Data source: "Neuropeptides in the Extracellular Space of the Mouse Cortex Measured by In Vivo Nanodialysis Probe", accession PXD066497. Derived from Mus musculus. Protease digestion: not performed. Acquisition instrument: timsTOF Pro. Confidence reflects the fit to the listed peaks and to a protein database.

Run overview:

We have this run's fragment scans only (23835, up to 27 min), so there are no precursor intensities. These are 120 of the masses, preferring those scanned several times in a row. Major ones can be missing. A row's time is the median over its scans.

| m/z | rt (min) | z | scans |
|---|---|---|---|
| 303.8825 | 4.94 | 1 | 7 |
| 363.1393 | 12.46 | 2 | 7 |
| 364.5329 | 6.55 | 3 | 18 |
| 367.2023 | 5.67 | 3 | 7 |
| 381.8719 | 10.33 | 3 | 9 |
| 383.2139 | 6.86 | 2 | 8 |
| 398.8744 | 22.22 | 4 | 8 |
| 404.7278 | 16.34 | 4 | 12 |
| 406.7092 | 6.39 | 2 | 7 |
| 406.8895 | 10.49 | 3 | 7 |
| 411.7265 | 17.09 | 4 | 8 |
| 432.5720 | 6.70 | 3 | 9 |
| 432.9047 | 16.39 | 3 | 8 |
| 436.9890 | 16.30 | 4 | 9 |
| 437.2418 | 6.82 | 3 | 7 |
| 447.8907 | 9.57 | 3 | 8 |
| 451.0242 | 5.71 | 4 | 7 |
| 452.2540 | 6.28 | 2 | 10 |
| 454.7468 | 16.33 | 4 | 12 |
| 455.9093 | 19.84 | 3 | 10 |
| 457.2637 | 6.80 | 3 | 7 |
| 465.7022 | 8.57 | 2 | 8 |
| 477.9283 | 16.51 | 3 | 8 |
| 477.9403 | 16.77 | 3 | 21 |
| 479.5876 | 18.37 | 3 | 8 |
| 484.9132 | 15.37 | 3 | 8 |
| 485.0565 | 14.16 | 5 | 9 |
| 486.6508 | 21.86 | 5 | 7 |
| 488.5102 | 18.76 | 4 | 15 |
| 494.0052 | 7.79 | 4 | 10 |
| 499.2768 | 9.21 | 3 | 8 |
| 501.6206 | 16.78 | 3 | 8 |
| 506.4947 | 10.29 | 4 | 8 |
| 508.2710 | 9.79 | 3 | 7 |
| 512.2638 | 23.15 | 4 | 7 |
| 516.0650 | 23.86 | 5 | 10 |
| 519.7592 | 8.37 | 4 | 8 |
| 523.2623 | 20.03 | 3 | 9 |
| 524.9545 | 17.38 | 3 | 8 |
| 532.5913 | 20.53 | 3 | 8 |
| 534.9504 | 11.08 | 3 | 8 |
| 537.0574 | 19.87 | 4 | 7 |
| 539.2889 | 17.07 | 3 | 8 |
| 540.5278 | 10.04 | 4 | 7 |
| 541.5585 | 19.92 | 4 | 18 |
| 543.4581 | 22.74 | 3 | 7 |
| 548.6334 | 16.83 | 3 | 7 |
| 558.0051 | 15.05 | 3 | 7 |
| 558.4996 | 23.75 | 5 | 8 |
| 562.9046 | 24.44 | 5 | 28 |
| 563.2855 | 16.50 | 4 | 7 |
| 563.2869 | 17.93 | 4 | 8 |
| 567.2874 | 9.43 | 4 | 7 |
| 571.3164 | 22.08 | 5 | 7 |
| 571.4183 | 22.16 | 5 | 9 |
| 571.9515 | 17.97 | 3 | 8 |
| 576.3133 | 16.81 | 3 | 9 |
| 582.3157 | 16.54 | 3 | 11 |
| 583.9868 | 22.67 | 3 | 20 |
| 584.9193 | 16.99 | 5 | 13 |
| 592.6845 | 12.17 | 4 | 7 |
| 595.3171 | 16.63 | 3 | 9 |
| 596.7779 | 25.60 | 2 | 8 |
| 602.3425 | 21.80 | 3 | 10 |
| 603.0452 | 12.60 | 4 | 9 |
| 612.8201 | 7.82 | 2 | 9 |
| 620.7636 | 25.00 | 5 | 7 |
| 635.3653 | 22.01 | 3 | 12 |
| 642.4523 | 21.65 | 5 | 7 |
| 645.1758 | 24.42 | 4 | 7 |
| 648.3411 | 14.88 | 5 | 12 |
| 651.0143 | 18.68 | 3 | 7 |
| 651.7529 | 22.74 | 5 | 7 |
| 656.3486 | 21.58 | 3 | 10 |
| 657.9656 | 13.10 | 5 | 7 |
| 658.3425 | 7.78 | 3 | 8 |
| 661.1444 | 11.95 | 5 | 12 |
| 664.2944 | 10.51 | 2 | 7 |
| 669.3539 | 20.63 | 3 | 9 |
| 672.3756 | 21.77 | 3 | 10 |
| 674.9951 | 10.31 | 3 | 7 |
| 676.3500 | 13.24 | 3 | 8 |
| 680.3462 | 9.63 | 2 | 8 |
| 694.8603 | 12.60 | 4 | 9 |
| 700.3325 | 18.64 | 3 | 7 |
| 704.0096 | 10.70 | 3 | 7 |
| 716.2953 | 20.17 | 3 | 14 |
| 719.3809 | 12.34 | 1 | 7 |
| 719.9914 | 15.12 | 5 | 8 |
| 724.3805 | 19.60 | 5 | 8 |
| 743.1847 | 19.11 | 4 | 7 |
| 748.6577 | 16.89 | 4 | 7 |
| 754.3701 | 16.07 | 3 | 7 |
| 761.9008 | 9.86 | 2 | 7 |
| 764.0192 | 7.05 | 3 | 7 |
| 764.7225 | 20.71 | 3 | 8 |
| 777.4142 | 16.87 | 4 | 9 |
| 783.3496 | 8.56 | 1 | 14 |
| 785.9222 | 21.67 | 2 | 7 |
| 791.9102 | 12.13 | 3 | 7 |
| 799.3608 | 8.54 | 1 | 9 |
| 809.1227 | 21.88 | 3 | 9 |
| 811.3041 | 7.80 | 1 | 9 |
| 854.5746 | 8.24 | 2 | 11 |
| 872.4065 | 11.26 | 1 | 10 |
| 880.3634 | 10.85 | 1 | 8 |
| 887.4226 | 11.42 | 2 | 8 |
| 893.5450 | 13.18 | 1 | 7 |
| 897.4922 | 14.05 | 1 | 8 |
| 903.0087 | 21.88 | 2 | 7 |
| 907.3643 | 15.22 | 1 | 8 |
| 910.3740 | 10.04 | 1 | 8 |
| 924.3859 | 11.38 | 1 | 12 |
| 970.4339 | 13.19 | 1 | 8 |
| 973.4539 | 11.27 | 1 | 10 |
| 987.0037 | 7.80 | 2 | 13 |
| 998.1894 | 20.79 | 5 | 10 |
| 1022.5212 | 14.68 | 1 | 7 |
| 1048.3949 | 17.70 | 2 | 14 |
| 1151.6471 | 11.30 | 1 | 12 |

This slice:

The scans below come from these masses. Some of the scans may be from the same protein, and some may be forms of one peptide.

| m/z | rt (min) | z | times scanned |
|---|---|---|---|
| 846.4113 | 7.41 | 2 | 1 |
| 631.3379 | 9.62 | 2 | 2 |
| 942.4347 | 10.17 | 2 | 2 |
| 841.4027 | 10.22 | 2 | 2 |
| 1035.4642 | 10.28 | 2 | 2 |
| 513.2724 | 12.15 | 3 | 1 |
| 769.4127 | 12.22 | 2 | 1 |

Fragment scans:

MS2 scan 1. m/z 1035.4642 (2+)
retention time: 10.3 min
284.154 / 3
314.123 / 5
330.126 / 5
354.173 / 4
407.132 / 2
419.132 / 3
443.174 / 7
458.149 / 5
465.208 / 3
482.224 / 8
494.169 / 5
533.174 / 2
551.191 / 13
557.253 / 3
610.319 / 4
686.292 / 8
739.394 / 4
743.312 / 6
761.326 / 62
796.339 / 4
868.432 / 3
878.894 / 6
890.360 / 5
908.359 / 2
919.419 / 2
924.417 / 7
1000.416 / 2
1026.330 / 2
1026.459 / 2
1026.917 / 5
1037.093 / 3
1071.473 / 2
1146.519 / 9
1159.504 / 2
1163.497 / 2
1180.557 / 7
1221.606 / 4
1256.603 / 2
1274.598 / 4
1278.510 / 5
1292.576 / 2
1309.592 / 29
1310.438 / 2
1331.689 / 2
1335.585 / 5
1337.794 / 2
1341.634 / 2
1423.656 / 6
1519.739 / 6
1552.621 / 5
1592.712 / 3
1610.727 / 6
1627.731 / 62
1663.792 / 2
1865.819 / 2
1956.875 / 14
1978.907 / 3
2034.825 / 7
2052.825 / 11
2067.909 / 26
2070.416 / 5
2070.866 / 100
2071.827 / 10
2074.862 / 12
Interpretation: (ac)-AAEEPQQQKQEPLGSDSEG
Confidence: 99%
Assigned peaks: 330.126 int AEE, 354.173 int PQQ, 407.132 y4, 443.174 b4, 494.169 y5, 533.174 y6-H2O, 551.191 y6, 557.253 int PLGSDS, 743.312 y8-H2O, 761.326 y8, 796.339 b7, 878.894 y16²⁺, 890.360 y9, 924.417 b8, 1000.416 y10-H2O, 1026.459 parent-H2O²⁺, 1146.519 y11, 1180.557 b10, 1274.598 y12, 1292.576 b11-NH3, 1309.592 b11, 1519.739 b13, 1610.727 y15-NH3, 1627.731 y15, 1663.792 b15, 1865.819 b17, 1956.875 y18

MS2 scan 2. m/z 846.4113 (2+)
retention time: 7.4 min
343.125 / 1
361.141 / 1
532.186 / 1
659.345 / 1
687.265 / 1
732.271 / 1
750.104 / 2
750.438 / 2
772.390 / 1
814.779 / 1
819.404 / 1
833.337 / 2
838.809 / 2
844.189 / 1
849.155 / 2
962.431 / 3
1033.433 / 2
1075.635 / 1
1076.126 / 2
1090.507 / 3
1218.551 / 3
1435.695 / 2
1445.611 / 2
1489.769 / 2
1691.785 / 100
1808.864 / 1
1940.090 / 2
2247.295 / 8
Interpretation: SDSAIKQSDTDQQIR
Confidence: 90%
Assigned peaks: 343.125 b4-H2O, 361.141 b4, 659.345 y5, 1090.507 y9, 1489.769 y13

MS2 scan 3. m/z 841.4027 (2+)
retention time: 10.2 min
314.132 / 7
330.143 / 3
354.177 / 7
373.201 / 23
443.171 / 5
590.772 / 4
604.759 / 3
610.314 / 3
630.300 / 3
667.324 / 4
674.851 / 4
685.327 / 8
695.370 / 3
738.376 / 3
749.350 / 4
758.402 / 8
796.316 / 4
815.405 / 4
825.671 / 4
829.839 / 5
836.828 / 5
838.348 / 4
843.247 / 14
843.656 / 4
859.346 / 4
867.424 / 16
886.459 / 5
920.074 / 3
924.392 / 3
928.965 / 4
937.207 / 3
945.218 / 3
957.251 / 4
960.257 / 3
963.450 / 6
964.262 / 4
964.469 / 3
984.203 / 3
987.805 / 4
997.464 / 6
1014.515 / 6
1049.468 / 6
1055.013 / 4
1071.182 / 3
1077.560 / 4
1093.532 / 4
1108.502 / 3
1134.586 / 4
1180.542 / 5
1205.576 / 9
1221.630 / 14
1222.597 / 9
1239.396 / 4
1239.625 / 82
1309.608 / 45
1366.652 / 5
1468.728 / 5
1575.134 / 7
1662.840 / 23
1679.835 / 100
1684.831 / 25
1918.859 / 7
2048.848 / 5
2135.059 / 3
Against scan 1, this peptide measures about 388.12 Da lighter. The peaks in common include scan 1's b4, b10 and b11. Moved by the same mass: scan 1's y8 to 373.201 (y4 here), y11 to 758.402 (y7 here), y12 to 886.459 (y8 here), y15 to 1239.625 (y11 here).
Interpretation: (ac)-AAEEPQQQKQEPLGS
Confidence: 99%
Assigned peaks: 314.132 b3, 373.201 y4, 443.171 b4, 590.772 b10²⁺, 630.300 y6, 738.376 int PQQQKQ, 749.350 y13²⁺, 758.402 y7, 886.459 y8, 924.392 b8, 997.464 y9-NH3, 1014.515 y9, 1180.542 b10, 1221.630 y11-H2O, 1222.597 y11-NH3, 1239.625 y11, 1309.608 b11

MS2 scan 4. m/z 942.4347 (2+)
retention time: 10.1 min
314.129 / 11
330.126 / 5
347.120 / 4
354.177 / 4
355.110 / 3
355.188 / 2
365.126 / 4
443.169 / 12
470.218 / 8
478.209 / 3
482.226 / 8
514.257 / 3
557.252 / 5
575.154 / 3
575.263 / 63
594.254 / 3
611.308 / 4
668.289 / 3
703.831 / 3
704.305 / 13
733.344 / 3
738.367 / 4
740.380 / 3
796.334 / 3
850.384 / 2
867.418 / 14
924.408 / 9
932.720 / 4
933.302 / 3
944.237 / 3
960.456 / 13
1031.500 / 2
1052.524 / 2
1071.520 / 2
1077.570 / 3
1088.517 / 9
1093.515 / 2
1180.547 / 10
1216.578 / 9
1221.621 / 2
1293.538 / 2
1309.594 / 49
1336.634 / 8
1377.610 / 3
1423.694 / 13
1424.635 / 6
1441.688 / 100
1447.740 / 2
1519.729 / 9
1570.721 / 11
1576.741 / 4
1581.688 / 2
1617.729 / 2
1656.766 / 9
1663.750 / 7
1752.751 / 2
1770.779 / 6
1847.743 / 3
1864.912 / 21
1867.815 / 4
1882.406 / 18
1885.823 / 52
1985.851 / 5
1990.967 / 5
Relative to scan 1, the neutral mass is about 186.06 Da lighter. The peaks in common include scan 1's b4, b7, b8, b10, b11 and b13. Shifted by that mass: that scan's y6 to 365.126 (y4 here), y8 to 575.263 (y6 here), y9 to 704.305 (y7 here), y11 to 960.456 (y9 here), y12 to 1088.517 (y10 here).
Interpretation: (ac)-AAEEPQQQKQEPLGSDS
Confidence: 99%
Assigned peaks: 314.129 b3, 330.126 int AEE, 347.120 y4-H2O, 354.177 int PQQ, 365.126 y4, 443.169 b4, 470.218 int PLGSD, 478.209 y5, 514.257 int QKQE, 557.252 y6-H2O, 575.263 y6, 668.289 b6, 703.831 b12²⁺, 704.305 y7, 796.334 b7, 850.384 y15²⁺, 924.408 b8, 960.456 y9, 1088.517 y10, 1180.547 b10, 1216.578 y11, 1309.594 b11, 1423.694 y13-H2O, 1424.635 y13-NH3, 1441.688 y13, 1519.729 b13, 1570.721 y14, 1576.741 b14, 1663.750 b15, 1770.779 y16

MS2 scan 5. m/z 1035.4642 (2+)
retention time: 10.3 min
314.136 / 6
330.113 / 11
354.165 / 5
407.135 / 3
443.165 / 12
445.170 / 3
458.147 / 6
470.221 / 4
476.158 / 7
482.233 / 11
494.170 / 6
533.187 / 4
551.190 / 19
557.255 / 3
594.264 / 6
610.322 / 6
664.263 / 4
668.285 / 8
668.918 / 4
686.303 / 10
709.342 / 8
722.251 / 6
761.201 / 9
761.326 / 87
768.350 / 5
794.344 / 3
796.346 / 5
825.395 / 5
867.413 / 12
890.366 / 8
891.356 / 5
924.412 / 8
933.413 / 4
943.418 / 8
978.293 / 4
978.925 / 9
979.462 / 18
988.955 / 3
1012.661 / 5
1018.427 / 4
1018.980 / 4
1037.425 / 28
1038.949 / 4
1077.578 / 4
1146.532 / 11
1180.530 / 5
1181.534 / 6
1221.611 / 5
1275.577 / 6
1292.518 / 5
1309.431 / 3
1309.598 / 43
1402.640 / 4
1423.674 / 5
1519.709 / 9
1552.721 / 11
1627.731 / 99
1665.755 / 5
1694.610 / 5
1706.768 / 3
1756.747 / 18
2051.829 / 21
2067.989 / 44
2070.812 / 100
Same precursor as scan 1 and at about the same time. Recurring here: that scan's b13, y4, y5, y6, y8, y9, y11 and y15.
Interpretation: (ac)-AAEEPQQQKQEPLGSDSEG
Confidence: 99%
Assigned peaks: 314.136 b3, 407.135 y4, 470.221 int PLGSD, 476.158 y5-H2O, 482.233 int PQQQ, 494.170 y5, 533.187 y6-H2O, 551.190 y6, 557.255 int PLGSDS, 664.263 y7, 668.285 b6, 761.326 y8, 768.350 a7, 796.346 b7, 890.366 y9, 924.412 b8, 933.413 b17²⁺, 943.418 y17²⁺, 978.925 y18²⁺, 988.955 b18-H2O²⁺, 1018.427 y10, 1146.532 y11, 1180.530 b10, 1181.534 b10 iso1, 1309.598 b11, 1402.640 y13, 1519.709 b13, 1627.731 y15

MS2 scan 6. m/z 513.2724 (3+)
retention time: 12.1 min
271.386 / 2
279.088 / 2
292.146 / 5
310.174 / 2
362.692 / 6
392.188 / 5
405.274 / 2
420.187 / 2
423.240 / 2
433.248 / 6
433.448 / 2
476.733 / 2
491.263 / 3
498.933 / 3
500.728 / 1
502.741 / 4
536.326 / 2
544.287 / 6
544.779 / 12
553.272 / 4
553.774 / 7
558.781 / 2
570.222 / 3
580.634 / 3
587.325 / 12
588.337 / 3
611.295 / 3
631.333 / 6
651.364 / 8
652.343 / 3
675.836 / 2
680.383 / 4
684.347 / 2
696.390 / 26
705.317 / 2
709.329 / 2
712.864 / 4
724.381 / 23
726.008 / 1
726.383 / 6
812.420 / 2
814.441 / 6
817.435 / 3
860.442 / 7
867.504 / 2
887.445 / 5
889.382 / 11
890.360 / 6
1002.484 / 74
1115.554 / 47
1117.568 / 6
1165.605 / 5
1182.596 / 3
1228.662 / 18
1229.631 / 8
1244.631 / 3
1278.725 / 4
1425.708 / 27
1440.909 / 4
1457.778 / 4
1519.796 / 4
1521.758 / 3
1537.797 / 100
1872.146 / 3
Interpretation: LYRPGHYDILYK
Confidence: 99%
Assigned peaks: 310.174 y2, 362.692 b6²⁺, 433.248 b3, 544.287 y9-H2O²⁺, 544.779 y9-NH3²⁺, 570.222 int PGHYD, 587.325 b5, 631.333 y10²⁺, 651.364 y5, 696.390 a6, 712.864 y11²⁺, 724.381 b6, 814.441 y6, 887.445 b7, 1002.484 b8, 1115.554 b9, 1244.631 y10-NH3, 1537.797 parent

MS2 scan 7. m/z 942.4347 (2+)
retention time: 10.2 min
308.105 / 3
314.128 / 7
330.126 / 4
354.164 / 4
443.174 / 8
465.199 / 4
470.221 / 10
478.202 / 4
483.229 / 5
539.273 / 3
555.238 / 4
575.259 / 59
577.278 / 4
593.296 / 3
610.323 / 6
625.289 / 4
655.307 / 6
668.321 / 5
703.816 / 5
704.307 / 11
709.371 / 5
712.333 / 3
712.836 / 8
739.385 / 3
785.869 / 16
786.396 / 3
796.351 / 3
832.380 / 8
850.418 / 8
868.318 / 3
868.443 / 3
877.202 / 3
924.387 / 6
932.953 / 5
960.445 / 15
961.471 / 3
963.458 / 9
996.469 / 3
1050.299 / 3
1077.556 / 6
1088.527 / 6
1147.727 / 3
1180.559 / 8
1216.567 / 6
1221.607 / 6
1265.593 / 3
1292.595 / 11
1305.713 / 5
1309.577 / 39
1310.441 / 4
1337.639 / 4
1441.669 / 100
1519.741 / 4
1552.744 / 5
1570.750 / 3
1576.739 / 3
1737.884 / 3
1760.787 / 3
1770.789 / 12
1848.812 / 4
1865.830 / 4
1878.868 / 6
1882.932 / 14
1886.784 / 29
Same precursor as scan 4 and at about the same time. Shared peaks include scan 4's y6, y7, y9, y10, y11, y13, y14 and y16.
Interpretation: (ac)-AAEEPQQQKQEPLGSDS
Confidence: 99%
Assigned peaks: 308.105 y3, 314.128 b3, 330.126 int AEE, 443.174 b4, 470.221 int PLGSD, 575.259 y6, 610.323 int PQQQK, 655.307 b11²⁺, 703.816 b12²⁺, 704.307 y7, 712.333 y13-H2O²⁺, 712.836 y13-NH3²⁺, 785.869 y14²⁺, 796.351 b7, 832.380 y8, 924.387 b8, 960.445 y9, 1088.527 y10, 1180.559 b10, 1216.567 y11, 1292.595 b11-NH3, 1309.577 b11, 1441.669 y13, 1519.741 b13, 1552.744 y14-H2O, 1570.750 y14, 1576.739 b14, 1760.787 b16-H2O, 1770.789 y16

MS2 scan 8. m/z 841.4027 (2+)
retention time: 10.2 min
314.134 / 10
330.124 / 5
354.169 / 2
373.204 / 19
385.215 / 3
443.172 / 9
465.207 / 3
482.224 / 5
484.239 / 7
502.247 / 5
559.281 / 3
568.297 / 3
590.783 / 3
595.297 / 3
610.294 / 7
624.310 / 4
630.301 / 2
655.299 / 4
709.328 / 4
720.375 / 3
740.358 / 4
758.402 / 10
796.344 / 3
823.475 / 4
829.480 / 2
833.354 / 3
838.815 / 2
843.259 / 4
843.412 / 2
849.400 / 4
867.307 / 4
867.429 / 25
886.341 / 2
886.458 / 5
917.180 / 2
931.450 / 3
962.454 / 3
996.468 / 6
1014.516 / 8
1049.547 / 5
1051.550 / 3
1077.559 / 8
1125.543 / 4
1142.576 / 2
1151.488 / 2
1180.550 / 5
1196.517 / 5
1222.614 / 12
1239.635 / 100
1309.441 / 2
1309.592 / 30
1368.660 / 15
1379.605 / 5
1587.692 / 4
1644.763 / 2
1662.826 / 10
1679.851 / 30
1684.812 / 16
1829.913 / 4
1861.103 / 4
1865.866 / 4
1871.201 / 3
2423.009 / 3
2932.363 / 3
The same precursor as scan 3 and at about the same time. Shared peaks include scan 3's b10²⁺, b11, y4, y6, y7, y8, y9 and y11.
Interpretation: (ac)-AAEEPQQQKQEPLGS
Confidence: 99%
Assigned peaks: 314.134 b3, 373.204 y4, 385.215 int QQK, 443.172 b4, 484.239 y5-H2O, 502.247 y5, 590.783 b10²⁺, 630.301 y6, 655.299 b11²⁺, 740.358 y13-H2O²⁺, 758.402 y7, 796.344 b7, 886.458 y8, 1014.516 y9, 1125.543 y10-NH3, 1142.576 y10, 1180.550 b10, 1222.614 y11-NH3, 1239.635 y11, 1309.592 b11, 1368.660 y12

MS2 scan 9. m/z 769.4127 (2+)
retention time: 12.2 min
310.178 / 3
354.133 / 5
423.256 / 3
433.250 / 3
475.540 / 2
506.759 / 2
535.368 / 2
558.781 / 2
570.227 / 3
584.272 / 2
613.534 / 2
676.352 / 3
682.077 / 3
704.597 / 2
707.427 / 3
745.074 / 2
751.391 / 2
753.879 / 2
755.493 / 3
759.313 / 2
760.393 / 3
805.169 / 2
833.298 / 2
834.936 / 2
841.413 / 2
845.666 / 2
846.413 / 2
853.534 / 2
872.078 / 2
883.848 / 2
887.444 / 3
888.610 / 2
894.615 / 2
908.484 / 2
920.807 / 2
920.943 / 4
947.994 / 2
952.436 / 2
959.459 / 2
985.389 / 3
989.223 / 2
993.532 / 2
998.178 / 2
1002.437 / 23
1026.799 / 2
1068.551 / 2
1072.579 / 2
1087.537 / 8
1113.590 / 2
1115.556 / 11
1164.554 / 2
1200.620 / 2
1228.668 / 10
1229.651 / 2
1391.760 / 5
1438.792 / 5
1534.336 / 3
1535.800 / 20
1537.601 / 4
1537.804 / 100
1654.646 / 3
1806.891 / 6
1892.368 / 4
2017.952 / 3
The same neutral mass as scan 6, in a different charge state and at about the same time. Shared peaks include that scan's b3, b7, b9 and y2.
Interpretation: LYRPGHYDILYK
Confidence: 90%
Assigned peaks: 310.178 y2, 423.256 y3, 433.250 b3, 760.393 parent-H2O²⁺, 887.444 b7, 1087.537 y9-H2O, 1115.556 b9, 1537.804 parent

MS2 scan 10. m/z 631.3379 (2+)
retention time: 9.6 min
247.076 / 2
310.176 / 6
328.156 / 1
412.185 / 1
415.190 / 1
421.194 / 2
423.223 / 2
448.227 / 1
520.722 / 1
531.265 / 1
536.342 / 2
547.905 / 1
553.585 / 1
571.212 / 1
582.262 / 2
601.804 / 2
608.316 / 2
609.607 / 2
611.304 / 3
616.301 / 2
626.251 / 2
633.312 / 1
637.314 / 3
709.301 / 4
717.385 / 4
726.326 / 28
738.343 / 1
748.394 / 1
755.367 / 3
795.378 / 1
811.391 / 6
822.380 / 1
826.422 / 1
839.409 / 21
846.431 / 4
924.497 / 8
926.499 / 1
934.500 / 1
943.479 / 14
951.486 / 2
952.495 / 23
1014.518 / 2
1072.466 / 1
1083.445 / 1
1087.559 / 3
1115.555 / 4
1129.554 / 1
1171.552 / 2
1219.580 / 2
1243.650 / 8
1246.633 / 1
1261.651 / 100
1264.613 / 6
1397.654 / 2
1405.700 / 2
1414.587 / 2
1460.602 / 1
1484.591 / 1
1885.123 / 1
Against scan 6, this peptide measures about 276.13 Da lighter. Shared peaks include scan 6's y2. Moved by the same mass: that scan's b7 to 611.304 (b5 here), b9 to 839.409 (b7 here).
Interpretation: RPGHYDILYK
Confidence: 99%
Assigned peaks: 310.176 y2, 536.342 y4, 611.304 b5, 709.301 b6-NH3, 726.326 b6, 822.380 b7-NH3, 839.409 b7, 924.497 a8, 951.486 y7, 952.495 b8, 1087.559 y9-H2O, 1115.555 b9

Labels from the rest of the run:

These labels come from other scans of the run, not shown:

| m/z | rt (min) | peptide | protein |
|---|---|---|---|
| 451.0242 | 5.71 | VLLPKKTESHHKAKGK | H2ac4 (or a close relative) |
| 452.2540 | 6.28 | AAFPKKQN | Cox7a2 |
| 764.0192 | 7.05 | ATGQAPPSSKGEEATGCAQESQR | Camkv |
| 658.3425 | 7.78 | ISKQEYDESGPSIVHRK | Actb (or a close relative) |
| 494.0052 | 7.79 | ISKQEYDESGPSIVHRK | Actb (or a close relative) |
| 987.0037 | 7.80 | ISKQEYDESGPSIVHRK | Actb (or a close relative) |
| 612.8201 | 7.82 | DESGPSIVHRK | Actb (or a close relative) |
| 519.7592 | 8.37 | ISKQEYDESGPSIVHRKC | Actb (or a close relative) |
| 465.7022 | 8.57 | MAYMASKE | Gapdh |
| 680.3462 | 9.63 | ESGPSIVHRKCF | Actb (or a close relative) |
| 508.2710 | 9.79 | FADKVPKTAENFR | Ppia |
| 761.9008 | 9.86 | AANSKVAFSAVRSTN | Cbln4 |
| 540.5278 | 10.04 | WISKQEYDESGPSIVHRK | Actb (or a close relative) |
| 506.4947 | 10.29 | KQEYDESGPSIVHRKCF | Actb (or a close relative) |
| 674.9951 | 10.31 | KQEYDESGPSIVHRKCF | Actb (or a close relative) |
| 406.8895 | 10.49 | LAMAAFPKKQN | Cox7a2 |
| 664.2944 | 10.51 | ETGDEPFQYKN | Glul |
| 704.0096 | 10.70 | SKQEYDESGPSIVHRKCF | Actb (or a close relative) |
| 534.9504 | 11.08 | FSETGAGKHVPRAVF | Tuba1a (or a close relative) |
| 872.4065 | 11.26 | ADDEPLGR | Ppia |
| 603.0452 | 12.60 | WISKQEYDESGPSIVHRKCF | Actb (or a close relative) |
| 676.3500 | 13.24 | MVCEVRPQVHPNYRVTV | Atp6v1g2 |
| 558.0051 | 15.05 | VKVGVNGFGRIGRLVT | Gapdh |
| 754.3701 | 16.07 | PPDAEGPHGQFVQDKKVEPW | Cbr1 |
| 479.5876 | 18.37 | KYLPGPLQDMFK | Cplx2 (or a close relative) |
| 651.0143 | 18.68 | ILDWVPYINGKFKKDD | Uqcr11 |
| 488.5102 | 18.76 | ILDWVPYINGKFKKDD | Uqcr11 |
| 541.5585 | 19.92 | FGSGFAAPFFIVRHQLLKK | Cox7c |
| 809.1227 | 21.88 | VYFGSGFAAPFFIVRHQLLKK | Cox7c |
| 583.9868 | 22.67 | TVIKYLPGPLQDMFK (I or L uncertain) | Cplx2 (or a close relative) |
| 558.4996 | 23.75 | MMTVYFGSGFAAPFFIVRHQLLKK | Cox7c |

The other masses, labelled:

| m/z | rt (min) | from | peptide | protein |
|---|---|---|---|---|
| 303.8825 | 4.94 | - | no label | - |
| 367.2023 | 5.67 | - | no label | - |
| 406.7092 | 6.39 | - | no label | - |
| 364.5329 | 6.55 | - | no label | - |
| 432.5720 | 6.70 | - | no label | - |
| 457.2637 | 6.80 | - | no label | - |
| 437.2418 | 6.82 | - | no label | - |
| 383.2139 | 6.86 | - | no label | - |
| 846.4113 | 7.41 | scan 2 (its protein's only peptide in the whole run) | SDSAIKQSDTDQQIR | Ap1ar (rests on one peptide) |
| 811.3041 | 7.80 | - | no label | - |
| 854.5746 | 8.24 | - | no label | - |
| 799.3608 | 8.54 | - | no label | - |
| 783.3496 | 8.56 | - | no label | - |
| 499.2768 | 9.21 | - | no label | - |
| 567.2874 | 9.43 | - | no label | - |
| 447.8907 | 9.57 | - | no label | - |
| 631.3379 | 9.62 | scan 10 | RPGHYDILYK | Otub1 |
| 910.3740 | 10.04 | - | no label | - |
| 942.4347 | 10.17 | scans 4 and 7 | (ac)-AAEEPQQQKQEPLGSDS | Otub1 |
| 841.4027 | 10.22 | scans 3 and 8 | (ac)-AAEEPQQQKQEPLGS | Otub1 |
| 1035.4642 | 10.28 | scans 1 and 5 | (ac)-AAEEPQQQKQEPLGSDSEG | Otub1 |
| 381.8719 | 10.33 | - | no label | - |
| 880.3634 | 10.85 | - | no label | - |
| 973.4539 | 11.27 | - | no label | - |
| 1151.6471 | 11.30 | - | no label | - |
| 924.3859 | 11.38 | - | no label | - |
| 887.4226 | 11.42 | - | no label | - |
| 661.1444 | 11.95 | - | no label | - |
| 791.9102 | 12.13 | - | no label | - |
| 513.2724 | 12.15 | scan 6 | LYRPGHYDILYK | Otub1 |
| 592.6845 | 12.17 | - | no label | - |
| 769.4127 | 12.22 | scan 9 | LYRPGHYDILYK | Otub1 |
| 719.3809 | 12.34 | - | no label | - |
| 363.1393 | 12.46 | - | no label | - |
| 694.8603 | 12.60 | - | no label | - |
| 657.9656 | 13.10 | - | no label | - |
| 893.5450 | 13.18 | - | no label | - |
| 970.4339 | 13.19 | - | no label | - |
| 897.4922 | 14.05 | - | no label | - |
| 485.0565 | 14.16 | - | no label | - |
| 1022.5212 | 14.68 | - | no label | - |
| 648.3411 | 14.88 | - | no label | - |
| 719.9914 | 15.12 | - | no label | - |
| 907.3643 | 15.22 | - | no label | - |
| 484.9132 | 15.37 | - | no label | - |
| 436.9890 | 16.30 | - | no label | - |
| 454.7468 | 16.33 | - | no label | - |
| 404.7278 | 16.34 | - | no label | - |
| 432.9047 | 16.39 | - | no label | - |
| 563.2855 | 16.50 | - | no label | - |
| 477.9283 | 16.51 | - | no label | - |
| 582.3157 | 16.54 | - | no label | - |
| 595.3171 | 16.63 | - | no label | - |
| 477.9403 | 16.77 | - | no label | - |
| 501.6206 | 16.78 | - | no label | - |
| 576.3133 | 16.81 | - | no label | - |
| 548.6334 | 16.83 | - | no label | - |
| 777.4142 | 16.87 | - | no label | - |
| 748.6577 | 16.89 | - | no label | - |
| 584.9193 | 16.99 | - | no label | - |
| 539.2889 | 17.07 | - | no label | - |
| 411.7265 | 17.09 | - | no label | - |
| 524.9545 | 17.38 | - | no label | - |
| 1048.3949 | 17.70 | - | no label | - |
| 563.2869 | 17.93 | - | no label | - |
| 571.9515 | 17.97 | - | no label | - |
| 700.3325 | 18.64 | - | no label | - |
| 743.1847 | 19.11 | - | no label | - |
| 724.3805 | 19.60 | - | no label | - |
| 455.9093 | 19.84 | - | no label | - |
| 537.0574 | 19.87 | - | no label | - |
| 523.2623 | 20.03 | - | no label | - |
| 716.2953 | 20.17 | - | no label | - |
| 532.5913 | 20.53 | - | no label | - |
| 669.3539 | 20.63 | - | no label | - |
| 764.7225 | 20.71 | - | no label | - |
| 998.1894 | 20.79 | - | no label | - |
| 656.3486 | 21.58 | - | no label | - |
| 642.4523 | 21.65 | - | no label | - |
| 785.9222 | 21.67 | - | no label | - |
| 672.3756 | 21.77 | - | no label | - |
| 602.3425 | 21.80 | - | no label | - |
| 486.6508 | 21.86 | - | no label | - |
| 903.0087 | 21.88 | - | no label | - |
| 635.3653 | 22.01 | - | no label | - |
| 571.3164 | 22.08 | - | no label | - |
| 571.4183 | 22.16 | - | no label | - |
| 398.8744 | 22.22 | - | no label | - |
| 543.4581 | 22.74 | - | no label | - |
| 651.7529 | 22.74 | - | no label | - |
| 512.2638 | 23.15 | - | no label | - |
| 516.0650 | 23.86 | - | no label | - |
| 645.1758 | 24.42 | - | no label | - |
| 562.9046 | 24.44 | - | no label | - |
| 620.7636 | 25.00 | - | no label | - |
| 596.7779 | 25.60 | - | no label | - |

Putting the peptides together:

- Scans 1, 3, 4, 5, 6, 7, 8, 9 and 10: 5 peptides of Ubiquitin thioesterase OTUB1 (Otub1, Q7TQI3). These scans cover residues 2-20 and 260-271 of its 271 residues.